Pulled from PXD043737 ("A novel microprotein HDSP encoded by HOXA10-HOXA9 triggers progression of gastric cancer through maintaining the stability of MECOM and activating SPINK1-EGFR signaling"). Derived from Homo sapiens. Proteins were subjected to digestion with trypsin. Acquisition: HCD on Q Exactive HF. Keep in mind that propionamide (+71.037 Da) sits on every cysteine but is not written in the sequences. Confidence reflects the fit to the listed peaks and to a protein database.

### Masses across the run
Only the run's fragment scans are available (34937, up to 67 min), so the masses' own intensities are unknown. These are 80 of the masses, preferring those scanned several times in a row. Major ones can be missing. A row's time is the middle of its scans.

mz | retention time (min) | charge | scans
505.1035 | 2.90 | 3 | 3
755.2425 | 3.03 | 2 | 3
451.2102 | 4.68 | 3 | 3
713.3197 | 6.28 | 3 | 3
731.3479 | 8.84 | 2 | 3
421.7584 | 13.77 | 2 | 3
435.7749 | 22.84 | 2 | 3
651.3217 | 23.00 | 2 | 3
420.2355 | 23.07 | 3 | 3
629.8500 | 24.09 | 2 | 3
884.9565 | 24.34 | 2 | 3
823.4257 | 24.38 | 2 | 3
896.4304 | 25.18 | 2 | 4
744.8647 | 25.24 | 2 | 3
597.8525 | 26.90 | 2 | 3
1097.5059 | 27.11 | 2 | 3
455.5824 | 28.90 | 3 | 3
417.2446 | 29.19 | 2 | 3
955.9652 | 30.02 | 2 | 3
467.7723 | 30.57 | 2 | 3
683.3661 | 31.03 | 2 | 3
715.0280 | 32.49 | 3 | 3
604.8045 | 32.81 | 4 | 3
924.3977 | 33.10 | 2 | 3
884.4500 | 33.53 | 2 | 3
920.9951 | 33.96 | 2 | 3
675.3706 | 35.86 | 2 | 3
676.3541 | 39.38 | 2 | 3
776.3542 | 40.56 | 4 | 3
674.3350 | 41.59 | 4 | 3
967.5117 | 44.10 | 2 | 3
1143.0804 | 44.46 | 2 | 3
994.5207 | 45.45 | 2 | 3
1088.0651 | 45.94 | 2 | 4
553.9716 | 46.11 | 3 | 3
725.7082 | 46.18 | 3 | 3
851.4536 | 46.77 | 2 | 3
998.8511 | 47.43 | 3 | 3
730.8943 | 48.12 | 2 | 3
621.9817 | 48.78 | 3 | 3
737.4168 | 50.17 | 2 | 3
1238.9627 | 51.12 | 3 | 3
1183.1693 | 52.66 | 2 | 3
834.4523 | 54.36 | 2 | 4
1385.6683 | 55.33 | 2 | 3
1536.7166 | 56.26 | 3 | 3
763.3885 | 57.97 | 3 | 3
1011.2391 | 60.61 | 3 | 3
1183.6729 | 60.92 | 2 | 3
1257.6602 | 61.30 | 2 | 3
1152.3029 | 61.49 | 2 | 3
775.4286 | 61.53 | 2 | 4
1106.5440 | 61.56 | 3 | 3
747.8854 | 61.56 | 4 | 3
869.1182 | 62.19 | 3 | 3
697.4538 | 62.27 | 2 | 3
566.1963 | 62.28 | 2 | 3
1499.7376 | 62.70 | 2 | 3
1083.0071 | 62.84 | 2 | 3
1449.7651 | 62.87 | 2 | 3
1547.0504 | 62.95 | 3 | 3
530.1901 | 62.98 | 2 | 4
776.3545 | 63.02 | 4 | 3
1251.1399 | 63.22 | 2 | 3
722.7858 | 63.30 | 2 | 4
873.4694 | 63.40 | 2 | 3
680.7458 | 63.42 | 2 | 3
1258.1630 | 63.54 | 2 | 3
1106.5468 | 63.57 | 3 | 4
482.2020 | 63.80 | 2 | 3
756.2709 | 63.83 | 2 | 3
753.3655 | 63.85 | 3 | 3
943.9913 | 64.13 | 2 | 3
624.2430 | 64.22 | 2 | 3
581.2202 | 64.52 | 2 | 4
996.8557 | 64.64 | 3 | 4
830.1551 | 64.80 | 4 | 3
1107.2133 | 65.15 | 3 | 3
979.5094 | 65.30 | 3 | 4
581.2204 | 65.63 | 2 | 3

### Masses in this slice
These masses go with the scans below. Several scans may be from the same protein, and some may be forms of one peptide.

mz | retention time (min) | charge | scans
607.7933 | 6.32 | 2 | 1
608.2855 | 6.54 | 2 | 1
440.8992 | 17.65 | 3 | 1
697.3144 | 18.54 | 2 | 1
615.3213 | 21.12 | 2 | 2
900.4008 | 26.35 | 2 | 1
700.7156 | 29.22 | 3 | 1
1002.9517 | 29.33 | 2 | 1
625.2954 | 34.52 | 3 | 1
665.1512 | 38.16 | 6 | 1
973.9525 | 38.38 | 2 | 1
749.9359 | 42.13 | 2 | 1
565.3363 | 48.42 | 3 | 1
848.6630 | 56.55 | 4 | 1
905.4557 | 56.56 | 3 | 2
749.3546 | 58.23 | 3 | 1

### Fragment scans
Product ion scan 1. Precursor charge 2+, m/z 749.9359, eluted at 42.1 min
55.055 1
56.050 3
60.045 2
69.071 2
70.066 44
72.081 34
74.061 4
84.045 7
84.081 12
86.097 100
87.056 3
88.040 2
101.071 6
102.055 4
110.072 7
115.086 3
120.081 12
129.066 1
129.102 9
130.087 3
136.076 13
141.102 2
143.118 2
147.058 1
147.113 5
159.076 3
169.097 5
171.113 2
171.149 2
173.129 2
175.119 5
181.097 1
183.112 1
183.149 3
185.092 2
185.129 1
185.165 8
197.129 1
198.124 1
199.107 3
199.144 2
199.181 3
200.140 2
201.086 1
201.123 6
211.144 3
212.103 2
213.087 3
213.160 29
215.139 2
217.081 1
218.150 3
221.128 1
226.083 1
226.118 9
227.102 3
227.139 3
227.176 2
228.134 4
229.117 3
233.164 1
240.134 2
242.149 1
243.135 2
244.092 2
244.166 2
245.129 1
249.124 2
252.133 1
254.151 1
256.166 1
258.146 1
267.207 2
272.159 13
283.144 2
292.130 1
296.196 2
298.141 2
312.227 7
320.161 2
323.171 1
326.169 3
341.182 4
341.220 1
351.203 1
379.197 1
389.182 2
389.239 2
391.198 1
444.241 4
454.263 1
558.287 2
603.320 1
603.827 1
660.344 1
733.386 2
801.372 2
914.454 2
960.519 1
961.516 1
Fragment assignments:
y1: 147.113
y6: 733.386
y9: 960.519
b2: 213.160
b3: 312.227
y1-H2O: 129.102
y1-NH3: 130.087
a2: 185.165
internal VGA: 228.134
internal VVG: 256.166
immonium V: 72.081
immonium E-H2O: 84.045
immonium K-NH3: 84.081
immonium L/I: 86.097
immonium E: 102.055
y9 iso1: 961.516
Possible sequences: {"VLVVGAGGIGCELLK": "high, 90%"}

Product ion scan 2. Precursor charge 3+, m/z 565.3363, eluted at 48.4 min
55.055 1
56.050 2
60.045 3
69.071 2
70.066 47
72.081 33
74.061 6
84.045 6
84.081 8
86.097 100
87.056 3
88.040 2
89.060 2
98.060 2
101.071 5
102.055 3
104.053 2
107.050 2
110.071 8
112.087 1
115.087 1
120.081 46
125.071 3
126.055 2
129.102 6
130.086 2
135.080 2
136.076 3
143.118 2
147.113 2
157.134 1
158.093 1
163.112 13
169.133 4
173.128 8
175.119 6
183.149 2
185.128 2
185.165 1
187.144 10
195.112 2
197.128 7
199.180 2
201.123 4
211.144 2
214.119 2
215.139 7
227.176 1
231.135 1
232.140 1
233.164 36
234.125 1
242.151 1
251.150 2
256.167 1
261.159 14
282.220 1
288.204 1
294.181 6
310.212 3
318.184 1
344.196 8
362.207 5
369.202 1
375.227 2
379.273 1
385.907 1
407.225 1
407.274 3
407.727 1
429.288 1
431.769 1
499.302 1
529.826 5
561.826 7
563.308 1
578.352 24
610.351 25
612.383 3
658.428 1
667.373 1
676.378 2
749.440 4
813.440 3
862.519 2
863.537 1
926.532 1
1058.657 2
Fragment assignments:
y1: 175.119
y5: 676.378
y6: 813.440
y6²⁺: 407.225
y7: 926.532
y9²⁺: 561.826
y10²⁺: 610.351
b2: 261.159
b3: 362.207
y1-NH3: 158.093
y4-CH4SO: 499.302
y5-CH4SO: 612.383
y6-CH4SO: 749.440
y6-CH4SO²⁺: 375.227
y7-CH4SO: 862.519
y9-CH4SO²⁺: 529.826
y10-CH4SO²⁺: 578.352
b3-H2O: 344.196
b8-H2O: 863.537
a2: 233.164
internal PV-CO: 169.133
internal LP-CO: 183.149
internal LT-CO: 187.144
internal PP: 195.112
internal PV: 197.128
internal LP: 211.144
internal LT: 215.139
internal LQ: 242.151
internal LH: 251.150
internal PPV: 294.181
internal PVL: 310.212
immonium P: 70.066
immonium V: 72.081
immonium T: 74.061
immonium Q-NH3: 84.045
immonium L/I: 86.097
immonium Q: 101.071
immonium M: 104.053
immonium H: 110.071
immonium R-NH3: 112.087
immonium F: 120.081
Possible sequences: {"FLTLPPVLHLQLM[Oxidation]R": "very high, 99%"}

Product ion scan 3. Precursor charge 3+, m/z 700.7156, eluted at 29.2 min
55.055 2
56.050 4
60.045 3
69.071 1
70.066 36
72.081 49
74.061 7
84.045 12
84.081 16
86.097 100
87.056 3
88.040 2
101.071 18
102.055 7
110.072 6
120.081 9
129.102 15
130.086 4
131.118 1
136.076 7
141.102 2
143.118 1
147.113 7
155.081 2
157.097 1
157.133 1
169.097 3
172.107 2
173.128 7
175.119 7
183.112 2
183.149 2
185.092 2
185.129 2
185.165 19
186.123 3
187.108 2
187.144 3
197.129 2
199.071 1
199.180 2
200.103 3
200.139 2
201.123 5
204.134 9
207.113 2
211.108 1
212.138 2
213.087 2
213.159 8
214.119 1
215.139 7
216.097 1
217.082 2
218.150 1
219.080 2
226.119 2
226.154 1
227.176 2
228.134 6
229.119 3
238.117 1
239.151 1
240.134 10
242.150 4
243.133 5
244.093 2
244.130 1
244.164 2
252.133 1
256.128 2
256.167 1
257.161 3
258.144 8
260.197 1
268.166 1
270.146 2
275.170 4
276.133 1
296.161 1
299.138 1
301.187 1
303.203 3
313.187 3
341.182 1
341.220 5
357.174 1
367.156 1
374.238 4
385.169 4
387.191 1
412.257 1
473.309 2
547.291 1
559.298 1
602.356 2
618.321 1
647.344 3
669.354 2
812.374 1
Fragment assignments:
y1: 147.113
y1²⁺: 74.061
y2: 275.170
y3: 374.238
y4: 473.309
y5: 602.356
b2: 213.159
b3: 341.220
b4: 412.257
y1-H2O: 129.102
y1-NH3: 130.086
y2-H2O: 257.161
y2-NH3: 258.144
a2: 185.165
internal AL-CO: 157.133
internal QA-CO: 172.107
internal AL: 185.129
internal KG: 186.123
internal QA: 200.103
internal NI-CO: 200.139
internal VE-CO: 201.123
internal VE-H2O: 211.108
internal IE-CO: 215.139
internal EN-CO: 216.097
internal AM[Oxidation]: 219.080
internal NI: 228.134
internal VE: 229.119
internal IQ: 242.150
internal IE: 243.133
internal EN: 244.093
internal ALA: 256.167
internal IQA: 313.187
immonium V: 72.081
immonium E-H2O: 84.045
immonium K-NH3: 84.081
immonium L/I: 86.097
immonium N: 87.056
immonium D: 88.040
immonium Q: 101.071
immonium E: 102.055
Possible sequences: {"VIQALAM[Oxidation]KGDVENIEVVQK": "high, 90%"}

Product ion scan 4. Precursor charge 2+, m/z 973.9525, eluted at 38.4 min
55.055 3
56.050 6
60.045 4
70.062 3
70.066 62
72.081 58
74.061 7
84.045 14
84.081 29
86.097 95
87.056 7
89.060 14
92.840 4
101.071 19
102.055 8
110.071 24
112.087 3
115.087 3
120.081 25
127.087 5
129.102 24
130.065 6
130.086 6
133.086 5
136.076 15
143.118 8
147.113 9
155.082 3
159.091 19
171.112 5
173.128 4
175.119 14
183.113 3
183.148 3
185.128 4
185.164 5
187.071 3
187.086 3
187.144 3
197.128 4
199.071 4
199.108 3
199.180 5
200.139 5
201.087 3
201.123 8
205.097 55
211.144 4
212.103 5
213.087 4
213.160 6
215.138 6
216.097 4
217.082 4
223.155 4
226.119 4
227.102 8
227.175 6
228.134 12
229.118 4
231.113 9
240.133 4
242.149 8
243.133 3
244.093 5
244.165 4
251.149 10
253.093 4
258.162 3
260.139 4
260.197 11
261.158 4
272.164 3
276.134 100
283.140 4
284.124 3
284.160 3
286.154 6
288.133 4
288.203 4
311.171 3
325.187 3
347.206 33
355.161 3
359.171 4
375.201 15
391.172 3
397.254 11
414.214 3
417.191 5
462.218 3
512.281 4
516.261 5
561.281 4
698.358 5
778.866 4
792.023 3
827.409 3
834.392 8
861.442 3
Fragment assignments:
y1: 147.113
y2: 260.197
y3: 397.254
y4: 512.281
y5: 698.358
y6: 827.409
b2: 205.097
b3: 276.134
b4: 375.201
b5: 561.281
y1-H2O: 129.102
y1-NH3: 130.086
b2-H2O: 187.086
a4: 347.206
internal AV-CO: 143.118
internal AV: 171.112
internal AE: 201.087
internal NT: 216.097
internal HL-CO: 223.155
internal GAV: 228.134
internal HL: 251.149
internal DH: 253.093
internal VW-CO: 258.162
internal WT-CO: 260.139
internal VW: 286.154
internal WT: 288.133
internal GAVW: 414.214
immonium V: 72.081
immonium T: 74.061
immonium E-H2O: 84.045
immonium K-NH3: 84.081
immonium L/I: 86.097
immonium N: 87.056
immonium E: 102.055
immonium H: 110.071
immonium F: 120.081
immonium W: 159.091
Possible sequences: {"FGAVWTGDNTAEWDHLK": "very high, 99%"}

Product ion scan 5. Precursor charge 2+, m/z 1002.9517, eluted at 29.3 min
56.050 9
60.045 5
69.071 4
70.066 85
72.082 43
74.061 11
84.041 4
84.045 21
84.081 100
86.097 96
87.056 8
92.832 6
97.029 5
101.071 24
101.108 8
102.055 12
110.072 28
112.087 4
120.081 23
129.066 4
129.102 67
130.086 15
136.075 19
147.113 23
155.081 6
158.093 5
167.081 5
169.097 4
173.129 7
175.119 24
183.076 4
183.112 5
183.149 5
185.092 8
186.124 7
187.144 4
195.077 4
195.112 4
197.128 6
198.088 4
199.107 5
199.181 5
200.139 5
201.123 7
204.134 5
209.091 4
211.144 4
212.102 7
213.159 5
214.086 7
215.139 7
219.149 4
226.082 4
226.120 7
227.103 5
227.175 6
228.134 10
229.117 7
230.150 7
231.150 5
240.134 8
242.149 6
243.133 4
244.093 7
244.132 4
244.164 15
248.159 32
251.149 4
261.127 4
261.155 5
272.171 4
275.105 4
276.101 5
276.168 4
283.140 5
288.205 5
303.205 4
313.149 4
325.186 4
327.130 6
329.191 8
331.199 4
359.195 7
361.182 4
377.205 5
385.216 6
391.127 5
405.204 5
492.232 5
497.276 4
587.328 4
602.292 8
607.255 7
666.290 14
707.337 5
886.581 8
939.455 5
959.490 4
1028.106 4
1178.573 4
Fragment assignments:
y1: 147.113
y2: 248.159
y3: 377.205
y4: 492.232
y5: 607.255
b2: 276.168
b5: 666.290
y1-H2O: 129.102
y1-NH3: 130.086
y2-H2O: 230.150
y3-H2O: 359.195
b5-CH4SO: 602.292
a1: 101.108
internal M[Oxidation]QD: 391.127
immonium P: 70.066
immonium V: 72.082
immonium T: 74.061
immonium E-H2O: 84.045
immonium K-NH3: 84.081
immonium L/I: 86.097
immonium Q: 101.071
immonium E: 102.055
immonium F: 120.081
Possible sequences: {"KFM[Oxidation]QDPM[Oxidation]EIFVDDETK": "high, 90%"}

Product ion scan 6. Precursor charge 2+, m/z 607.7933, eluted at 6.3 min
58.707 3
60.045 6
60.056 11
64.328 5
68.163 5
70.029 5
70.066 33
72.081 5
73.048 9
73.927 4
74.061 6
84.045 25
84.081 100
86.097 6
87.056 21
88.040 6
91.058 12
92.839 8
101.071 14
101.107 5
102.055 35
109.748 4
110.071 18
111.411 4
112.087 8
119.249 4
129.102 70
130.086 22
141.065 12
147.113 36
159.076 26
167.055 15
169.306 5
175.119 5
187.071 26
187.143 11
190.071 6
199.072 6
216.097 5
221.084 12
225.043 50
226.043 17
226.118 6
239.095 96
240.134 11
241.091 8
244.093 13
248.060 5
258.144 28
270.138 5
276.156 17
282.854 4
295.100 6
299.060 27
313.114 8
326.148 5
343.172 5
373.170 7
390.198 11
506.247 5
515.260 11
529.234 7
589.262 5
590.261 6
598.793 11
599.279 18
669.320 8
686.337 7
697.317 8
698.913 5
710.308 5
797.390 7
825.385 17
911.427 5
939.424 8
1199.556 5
Fragment assignments:
y1: 147.113
y2: 276.156
y3: 390.198
y6: 686.337
b2: 187.071
b3: 244.093
b5: 529.234
b7: 697.317
b8: 825.385
b9: 939.424
y1-H2O: 129.102
y1-NH3: 130.086
y2-H2O: 258.144
y3-NH3: 373.170
y6-NH3: 669.320
y9-NH3²⁺: 506.247
a2: 159.076
a3: 216.097
a8: 797.390
a9: 911.427
precursor-H2O²⁺: 598.793
precursor-NH3²⁺: 599.279
internal GER: 343.172
immonium P: 70.066
immonium E-H2O: 84.045
immonium K-NH3: 84.081
immonium N: 87.056
immonium Q: 101.071
immonium K: 101.107
immonium E: 102.055
immonium R-NH3: 112.087
Possible sequences: {"GEGERPAQNEK": "very high, 99%"}

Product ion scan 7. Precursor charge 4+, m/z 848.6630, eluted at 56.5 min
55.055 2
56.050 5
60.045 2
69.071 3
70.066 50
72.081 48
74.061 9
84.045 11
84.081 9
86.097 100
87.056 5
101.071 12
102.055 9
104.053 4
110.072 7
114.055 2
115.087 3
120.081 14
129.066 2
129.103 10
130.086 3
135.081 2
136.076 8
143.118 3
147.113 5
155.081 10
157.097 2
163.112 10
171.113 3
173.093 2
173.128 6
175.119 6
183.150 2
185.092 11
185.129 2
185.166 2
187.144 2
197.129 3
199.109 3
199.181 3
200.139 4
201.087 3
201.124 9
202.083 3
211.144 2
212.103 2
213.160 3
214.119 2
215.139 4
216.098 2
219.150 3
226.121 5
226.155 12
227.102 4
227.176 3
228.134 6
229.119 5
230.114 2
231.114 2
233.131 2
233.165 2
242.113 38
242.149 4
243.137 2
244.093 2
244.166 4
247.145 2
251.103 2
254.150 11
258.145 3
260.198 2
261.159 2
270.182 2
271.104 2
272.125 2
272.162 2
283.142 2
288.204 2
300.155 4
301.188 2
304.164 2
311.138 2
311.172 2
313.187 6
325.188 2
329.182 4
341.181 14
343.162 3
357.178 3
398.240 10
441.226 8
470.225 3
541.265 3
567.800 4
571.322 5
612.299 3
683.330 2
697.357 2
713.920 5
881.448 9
Fragment assignments:
y1: 147.113
y1²⁺: 74.061
y2: 244.166
y3: 301.188
y4: 398.240
y8: 697.357
y10: 881.448
y10²⁺: 441.226
y13²⁺: 567.800
b1: 114.055
b2: 185.092
b3: 242.113
b4: 341.181
b5: 470.225
b6: 541.265
b7: 612.299
b8: 683.330
y1-H2O: 129.103
y1-NH3: 130.086
y2-H2O: 226.155
a2: 157.097
a3: 214.119
a4: 313.187
internal AG-CO: 101.071
internal AG: 129.066
internal VA-CO: 143.118
internal PG: 155.081
internal VA: 171.113
internal AT: 173.093
internal VP: 197.129
internal EA: 201.087
internal VE-CO: 201.124
internal SGA: 216.098
internal GAP: 226.121
internal AGV: 228.134
internal VE: 229.119
internal VAA: 242.149
internal PGV: 254.150
internal EAA: 272.125
internal GAPG: 283.142
internal VEA: 300.155
internal APGV: 325.188
internal EAAA: 343.162
internal AGVE: 357.178
immonium S: 60.045
immonium P: 70.066
immonium V: 72.081
immonium E-H2O: 84.045
immonium K-NH3: 84.081
immonium L/I: 86.097
immonium N: 87.056
immonium E: 102.055
immonium M: 104.053
Possible sequences: {"[Acetyl]-AAGVEAAAEVAATEIKMEEESGAPGVPSGNGAPGPK": "high, 90%"}

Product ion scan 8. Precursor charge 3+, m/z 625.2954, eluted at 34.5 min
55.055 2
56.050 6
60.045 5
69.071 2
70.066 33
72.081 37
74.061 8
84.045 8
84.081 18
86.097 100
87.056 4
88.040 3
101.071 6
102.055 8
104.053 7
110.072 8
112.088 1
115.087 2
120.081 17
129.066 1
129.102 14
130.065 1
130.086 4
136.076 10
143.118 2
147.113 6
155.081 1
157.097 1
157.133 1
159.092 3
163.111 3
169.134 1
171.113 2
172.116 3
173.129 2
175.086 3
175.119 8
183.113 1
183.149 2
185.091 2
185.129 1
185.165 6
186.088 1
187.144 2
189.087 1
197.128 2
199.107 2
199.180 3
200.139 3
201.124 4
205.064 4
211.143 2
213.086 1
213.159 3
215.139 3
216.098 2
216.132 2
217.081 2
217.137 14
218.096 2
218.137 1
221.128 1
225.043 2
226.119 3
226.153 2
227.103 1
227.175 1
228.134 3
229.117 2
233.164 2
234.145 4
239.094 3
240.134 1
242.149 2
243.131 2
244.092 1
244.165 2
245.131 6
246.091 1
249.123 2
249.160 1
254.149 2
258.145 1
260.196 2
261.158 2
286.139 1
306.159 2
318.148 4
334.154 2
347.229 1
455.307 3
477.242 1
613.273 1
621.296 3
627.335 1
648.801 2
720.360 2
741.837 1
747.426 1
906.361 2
Fragment assignments:
y1: 175.119
y5: 621.296
y10²⁺: 613.273
y11²⁺: 648.801
y12²⁺: 741.837
b2: 245.131
a2: 217.137
internal ST: 189.087
internal PE-CO: 199.107
internal TN: 216.098
internal AC-CO: 218.096
internal KP: 226.153
internal PE: 227.103
internal LF-CO: 233.164
internal AC: 246.091
internal LF: 261.158
internal FW-CO: 306.159
internal FW: 334.154
immonium S: 60.045
immonium P: 70.066
immonium T: 74.061
immonium E-H2O: 84.045
immonium K-NH3: 84.081
immonium L/I: 86.097
immonium N: 87.056
immonium E: 102.055
immonium M: 104.053
immonium R-NH3: 112.088
immonium F: 120.081
immonium Y: 136.076
immonium W: 159.092
Possible sequences: {"MLFWACSTNKPEGYR": "high, 90%"}

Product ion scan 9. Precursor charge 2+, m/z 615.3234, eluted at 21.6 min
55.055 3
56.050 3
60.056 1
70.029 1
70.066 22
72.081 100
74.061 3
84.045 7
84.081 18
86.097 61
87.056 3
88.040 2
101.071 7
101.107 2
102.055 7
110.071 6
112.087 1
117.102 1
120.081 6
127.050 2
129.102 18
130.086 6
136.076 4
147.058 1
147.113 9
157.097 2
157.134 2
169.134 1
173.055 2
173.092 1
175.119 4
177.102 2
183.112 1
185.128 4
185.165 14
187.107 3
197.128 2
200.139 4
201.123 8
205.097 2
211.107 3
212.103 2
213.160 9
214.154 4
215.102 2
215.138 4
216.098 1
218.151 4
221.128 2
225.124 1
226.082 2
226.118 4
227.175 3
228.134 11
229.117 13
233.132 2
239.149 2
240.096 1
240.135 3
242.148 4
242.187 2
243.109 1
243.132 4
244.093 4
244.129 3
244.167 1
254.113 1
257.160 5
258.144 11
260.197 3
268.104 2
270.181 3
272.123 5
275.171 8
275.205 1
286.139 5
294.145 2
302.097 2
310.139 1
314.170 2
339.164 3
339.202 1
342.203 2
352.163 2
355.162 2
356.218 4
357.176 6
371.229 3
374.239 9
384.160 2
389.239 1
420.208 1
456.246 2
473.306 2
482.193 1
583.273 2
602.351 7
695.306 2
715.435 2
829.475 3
Relative to scan 3, the neutral mass is about 870.49 Da lighter. Shared peaks include scan 3's y1, y2, y3, y4 and y5.
Fragment assignments:
y1: 147.113
y2: 275.171
y3: 374.239
y4: 473.306
y5: 602.351
y6: 715.435
y7: 829.475
b2: 173.055
b3: 272.123
y1-H2O: 129.102
y1-NH3: 130.086
y2-H2O: 257.160
y2-NH3: 258.144
b3-H2O: 254.113
a3: 244.129
internal DV-CO: 187.107
internal NI-CO: 200.139
internal VE-CO: 201.123
internal VE-H2O: 211.107
internal DV: 215.102
internal IE-CO: 215.138
internal EN-CO: 216.098
internal IE-H2O: 225.124
internal EN-H2O: 226.082
internal NI: 228.134
internal VE: 229.117
internal IE: 243.132
internal EN: 244.093
internal ENI-H2O: 339.164
internal IEV: 342.203
internal ENI: 357.176
internal VENI: 456.246
immonium V: 72.081
immonium E-H2O: 84.045
immonium K-NH3: 84.081
immonium L/I: 86.097
immonium N: 87.056
immonium D: 88.040
immonium Q: 101.071
immonium K: 101.107
immonium E: 102.055
Possible sequences: {"GDVENIEVVQK": "very high, 99%"}

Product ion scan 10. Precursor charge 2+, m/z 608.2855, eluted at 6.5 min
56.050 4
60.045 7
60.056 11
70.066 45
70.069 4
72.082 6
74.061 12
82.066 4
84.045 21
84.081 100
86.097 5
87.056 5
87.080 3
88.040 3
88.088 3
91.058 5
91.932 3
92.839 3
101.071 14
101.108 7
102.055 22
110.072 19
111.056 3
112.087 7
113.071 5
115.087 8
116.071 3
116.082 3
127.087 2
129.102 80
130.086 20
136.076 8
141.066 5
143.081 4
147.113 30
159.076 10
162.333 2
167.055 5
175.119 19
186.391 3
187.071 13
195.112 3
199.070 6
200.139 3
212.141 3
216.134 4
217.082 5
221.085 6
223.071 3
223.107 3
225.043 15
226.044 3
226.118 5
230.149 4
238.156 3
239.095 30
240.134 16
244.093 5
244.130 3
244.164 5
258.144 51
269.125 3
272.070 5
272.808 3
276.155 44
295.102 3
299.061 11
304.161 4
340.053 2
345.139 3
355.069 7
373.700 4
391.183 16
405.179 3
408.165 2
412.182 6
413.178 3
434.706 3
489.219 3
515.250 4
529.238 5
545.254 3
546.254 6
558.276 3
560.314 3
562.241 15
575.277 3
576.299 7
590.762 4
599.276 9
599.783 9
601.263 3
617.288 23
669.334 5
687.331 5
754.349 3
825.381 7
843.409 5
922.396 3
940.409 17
Against scan 6, the neutral mass is about 0.98 Da heavier. Recurring here: that scan's b2, b3, b5, b8, y1 and y2. Shifted by that mass: that scan's b9 to 940.409, y3 to 391.183, y6 to 687.331.
Fragment assignments:
y1: 147.113
y2: 276.155
y3: 391.183
y6: 687.331
y9²⁺: 515.250
b2: 187.071
b3: 244.093
b5: 529.238
b8: 825.381
b9: 940.409
y1-H2O: 129.102
y1-NH3: 130.086
y2-H2O: 258.144
b9-H2O: 922.396
a2: 159.076
precursor-H2O²⁺: 599.276
internal PAQN[Deamidated]: 412.182
immonium P: 70.066
immonium E-H2O: 84.045
immonium K-NH3: 84.081
immonium Q: 101.071
immonium K: 101.108
immonium E: 102.055
immonium R-NH3: 112.087
Possible sequences: {"GEGERPAQN[Deamidated]EK": "very high, 99%"}

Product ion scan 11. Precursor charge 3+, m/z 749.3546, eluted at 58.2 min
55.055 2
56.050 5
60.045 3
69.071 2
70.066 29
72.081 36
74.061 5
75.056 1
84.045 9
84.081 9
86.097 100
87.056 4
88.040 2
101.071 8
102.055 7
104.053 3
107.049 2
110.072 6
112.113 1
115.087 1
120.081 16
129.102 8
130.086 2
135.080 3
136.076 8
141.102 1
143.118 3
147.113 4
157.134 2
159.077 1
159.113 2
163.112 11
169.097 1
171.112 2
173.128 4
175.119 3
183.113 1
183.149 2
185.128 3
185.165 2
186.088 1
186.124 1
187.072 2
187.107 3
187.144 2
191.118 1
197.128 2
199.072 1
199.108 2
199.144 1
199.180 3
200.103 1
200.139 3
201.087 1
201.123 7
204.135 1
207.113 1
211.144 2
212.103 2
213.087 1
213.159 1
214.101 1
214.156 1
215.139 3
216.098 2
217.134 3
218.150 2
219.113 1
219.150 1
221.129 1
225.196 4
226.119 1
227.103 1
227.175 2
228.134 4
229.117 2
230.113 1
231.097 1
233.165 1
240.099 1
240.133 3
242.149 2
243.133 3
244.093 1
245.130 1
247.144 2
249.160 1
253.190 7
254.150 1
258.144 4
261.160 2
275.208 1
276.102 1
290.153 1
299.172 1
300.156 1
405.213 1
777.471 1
Fragment assignments: no assignments
Possible sequences: unassigned

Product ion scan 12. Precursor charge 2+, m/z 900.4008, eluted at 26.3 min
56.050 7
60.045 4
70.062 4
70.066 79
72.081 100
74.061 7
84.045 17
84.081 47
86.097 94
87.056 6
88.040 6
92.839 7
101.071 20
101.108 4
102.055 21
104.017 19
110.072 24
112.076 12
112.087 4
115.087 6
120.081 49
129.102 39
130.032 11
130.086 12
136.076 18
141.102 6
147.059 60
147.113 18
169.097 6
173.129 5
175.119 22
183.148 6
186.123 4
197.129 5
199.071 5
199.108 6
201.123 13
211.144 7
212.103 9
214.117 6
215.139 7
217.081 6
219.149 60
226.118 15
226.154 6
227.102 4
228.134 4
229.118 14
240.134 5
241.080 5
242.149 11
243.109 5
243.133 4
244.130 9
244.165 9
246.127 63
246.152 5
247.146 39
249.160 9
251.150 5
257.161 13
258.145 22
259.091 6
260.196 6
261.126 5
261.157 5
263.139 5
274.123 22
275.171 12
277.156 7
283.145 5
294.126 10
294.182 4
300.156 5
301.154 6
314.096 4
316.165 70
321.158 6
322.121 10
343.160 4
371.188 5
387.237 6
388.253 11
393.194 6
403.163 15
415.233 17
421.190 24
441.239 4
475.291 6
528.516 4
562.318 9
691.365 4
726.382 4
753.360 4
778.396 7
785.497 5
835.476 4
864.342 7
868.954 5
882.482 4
Fragment assignments:
y1: 147.113
y2: 275.171
y3: 388.253
y4: 475.291
y5: 562.318
y6: 691.365
y7: 778.396
b2: 247.146
b3: 421.190
y1-H2O: 129.102
y1-NH3: 130.086
y2-H2O: 257.161
y2-NH3: 258.145
a2: 219.149
a3: 393.194
internal CVE: 403.163
immonium S: 60.045
immonium V: 72.081
immonium E-H2O: 84.045
immonium K-NH3: 84.081
immonium L/I: 86.097
immonium D: 88.040
immonium Q: 101.071
immonium K: 101.108
immonium E: 102.055
immonium F: 120.081
Possible sequences: {"VFCVEEEDSESSLQK": "very high, 99%"}

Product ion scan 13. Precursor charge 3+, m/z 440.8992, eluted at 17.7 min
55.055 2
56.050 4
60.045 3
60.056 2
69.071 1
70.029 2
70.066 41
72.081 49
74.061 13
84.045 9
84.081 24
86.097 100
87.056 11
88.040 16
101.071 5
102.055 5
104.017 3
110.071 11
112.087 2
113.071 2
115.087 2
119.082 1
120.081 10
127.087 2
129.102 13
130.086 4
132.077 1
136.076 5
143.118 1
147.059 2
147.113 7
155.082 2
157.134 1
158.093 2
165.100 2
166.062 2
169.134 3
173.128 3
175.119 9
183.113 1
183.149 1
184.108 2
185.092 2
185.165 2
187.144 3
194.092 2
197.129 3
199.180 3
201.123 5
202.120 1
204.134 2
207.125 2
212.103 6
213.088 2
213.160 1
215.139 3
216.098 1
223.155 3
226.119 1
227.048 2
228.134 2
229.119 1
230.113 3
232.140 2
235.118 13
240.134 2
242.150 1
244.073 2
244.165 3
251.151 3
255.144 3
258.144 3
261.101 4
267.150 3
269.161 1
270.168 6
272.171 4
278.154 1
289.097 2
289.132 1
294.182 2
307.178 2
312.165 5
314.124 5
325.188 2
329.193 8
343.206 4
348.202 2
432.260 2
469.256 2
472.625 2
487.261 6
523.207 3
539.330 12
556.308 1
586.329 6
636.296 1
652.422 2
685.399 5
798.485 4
Fragment assignments:
y1: 175.119
y2: 232.140
y3: 329.193
y3²⁺: 165.100
y5: 487.261
y6: 586.329
y7: 685.399
y7²⁺: 343.206
y8: 798.485
b2: 289.097
b4: 523.207
b5: 636.296
y1-NH3: 158.093
y3-NH3: 312.165
y5-H2O: 469.256
a1: 87.056
a2: 261.101
internal PG-CO: 127.087
internal PG: 155.082
internal IV-CO: 185.165
internal PH-CO: 207.125
internal IV: 213.160
internal HI-CO: 223.155
internal PH: 235.118
internal VGT-H2O: 240.134
internal HI: 251.151
internal VGT: 258.144
internal PHI: 348.202
immonium P: 70.066
immonium V: 72.081
immonium T: 74.061
immonium L/I: 86.097
immonium H: 110.071
immonium R-NH3: 112.087
Possible sequences: {"NCPHIVVGTPGR": "very high, 99%"}

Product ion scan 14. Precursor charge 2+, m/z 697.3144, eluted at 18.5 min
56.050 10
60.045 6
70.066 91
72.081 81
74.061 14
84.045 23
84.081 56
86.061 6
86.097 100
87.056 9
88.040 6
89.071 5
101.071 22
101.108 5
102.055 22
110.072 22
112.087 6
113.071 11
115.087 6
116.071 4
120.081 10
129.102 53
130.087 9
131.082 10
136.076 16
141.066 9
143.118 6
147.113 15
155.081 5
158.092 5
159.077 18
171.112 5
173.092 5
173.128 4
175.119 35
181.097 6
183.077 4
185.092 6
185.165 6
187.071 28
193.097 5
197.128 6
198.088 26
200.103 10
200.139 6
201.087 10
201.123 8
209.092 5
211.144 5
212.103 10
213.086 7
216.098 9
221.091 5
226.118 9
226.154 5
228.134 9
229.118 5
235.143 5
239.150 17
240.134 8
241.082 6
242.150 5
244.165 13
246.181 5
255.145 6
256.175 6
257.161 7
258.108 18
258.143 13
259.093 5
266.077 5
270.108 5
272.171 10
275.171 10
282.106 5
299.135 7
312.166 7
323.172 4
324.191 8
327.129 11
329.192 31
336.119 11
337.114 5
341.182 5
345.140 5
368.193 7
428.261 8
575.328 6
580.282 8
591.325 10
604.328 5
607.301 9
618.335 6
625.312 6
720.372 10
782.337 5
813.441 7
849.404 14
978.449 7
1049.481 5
Fragment assignments:
y1: 175.119
y2: 272.171
y3: 329.192
y4: 428.261
y5: 591.325
y6: 720.372
y7: 849.404
y8: 978.449
y9: 1049.481
b2: 159.077
b3: 216.098
b4: 345.140
y1-NH3: 158.092
y2-NH3: 255.145
y3-NH3: 312.166
b2-H2O: 141.066
b3-H2O: 198.088
b4-H2O: 327.129
a2: 131.082
internal GEA: 258.108
immonium P: 70.066
immonium V: 72.081
immonium T: 74.061
immonium E-H2O: 84.045
immonium E: 102.055
immonium R-NH3: 112.087
immonium Y: 136.076
Possible sequences: {"GTGEAEEEYVGPR": "very high, 99%"}

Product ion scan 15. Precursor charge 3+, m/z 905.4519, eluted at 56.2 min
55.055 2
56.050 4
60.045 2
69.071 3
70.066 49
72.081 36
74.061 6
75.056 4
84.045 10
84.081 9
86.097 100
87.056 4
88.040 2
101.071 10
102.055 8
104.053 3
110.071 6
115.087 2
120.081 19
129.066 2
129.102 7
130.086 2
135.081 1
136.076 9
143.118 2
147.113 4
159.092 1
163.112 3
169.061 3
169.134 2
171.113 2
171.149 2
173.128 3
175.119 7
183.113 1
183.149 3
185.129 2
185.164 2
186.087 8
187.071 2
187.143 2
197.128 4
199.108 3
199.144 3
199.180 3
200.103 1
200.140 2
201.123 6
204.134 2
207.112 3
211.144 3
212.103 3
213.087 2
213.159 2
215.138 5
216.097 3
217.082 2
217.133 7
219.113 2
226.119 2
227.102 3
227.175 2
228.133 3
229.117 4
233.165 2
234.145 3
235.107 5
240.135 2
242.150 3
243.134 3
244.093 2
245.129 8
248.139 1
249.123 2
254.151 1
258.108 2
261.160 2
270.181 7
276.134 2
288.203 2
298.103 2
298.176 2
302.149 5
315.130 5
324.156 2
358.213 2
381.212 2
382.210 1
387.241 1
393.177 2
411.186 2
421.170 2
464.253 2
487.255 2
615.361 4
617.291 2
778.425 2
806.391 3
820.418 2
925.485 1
Fragment assignments: no assignments
Possible sequences: not identified

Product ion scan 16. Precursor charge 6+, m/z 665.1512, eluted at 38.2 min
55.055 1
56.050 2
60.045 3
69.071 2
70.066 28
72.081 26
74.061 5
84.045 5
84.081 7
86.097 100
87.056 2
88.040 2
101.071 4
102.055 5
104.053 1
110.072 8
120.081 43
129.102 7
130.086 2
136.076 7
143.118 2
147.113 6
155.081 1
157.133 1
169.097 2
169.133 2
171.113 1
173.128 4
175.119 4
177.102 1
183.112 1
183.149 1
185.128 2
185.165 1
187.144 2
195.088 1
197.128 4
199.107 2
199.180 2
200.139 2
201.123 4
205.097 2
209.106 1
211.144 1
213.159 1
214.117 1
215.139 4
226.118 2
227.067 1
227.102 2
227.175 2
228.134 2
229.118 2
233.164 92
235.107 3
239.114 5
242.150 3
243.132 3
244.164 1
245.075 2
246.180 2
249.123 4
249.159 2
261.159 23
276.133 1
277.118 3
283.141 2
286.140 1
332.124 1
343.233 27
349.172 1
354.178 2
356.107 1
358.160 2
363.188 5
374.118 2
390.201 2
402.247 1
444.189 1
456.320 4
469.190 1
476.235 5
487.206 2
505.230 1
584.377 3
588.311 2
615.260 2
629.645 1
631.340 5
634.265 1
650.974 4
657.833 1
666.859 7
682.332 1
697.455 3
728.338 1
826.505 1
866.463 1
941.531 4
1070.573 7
Fragment assignments:
y1: 175.119
y3: 402.247
y5: 588.311
y6²⁺: 363.188
y8²⁺: 476.235
y17³⁺: 650.974
b2: 239.114
a1: 74.061
internal GL-CO: 143.118
internal GP: 155.081
internal GL: 171.113
internal SL-CO: 173.128
internal SL-H2O: 183.112
internal LP-CO: 183.149
internal PE-CO: 199.107
internal NL-CO: 200.139
internal SL: 201.123
internal LP: 211.144
internal PE: 227.102
internal NL: 228.134
internal LD: 229.118
internal FS: 235.107
internal GLD: 286.140
immonium S: 60.045
immonium P: 70.066
immonium V: 72.081
immonium E-H2O: 84.045
immonium K-NH3: 84.081
immonium L/I: 86.097
immonium N: 87.056
immonium D: 88.040
immonium E: 102.055
immonium M: 104.053
immonium H: 110.072
immonium F: 120.081
immonium Y: 136.076
Possible sequences: {"THSDSKPYGPM[Oxidation]SVGLDFSLPGM[Oxidation]EHVYGIPEHADNLR": "low, 60%"}
Apparently also in the isolation window: FIEDELQIPVK, 2+, precursor 665.87. Ions: y1 147.113, y2 246.180, b2 261.159, y3 343.233, b3 390.201, y4 456.320, b4 505.230, y5 584.377, y6 697.455, y7 826.505, y8 941.531, y9 1070.573

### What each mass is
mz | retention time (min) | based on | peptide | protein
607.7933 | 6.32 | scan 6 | GEGERPAQNEK | HNRNPM
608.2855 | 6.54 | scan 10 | GEGERPAQN[Deamidated]EK | HNRNPM
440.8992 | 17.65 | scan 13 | NCPHIVVGTPGR | DDX39B
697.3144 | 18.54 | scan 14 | GTGEAEEEYVGPR | BYSL
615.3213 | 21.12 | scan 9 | GDVENIEVVQK | LRPPRC
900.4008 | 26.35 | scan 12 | VFCVEEEDSESSLQK | RRP1B
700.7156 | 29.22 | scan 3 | VIQALAM[Oxidation]KGDVENIEVVQK | LRPPRC
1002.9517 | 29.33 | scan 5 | KFM[Oxidation]QDPM[Oxidation]EIFVDDETK | DDX39B
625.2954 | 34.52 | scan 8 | MLFWACSTNKPEGYR | FAF2
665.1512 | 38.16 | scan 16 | THSDSKPYGPM[Oxidation]SVGLDFSLPGM[Oxidation]EHVYGIPEHADNLR (uncertain) | GANAB, if the peptide is right
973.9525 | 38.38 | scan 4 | FGAVWTGDNTAEWDHLK | GANAB
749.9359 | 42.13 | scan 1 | VLVVGAGGIGCELLK | UBA2
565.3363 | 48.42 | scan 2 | FLTLPPVLHLQLM[Oxidation]R | USP7
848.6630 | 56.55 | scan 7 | [Acetyl]-AAGVEAAAEVAATEIKMEEESGAPGVPSGNGAPGPK | HNRNPM
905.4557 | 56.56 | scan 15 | unlabelled | -
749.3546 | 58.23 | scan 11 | unlabelled | -

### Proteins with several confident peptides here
- Scans 3 and 9: 2 peptides of Leucine-rich PPR motif-containing protein, mitochondrial (LRPPRC, P42704). These scans cover residues 1145-1163 of its 1394 residues.
- Scans 5 and 13: 2 peptides of Spliceosome RNA helicase DDX39B (DDX39B, Q13838). These scans cover residues 164-175 and 241-256 of its 428 residues.
- Scans 6, 7 and 10: 2 peptides of Heterogeneous nuclear ribonucleoprotein M (HNRNPM, P52272). These scans cover residues 2-48 of its 730 residues.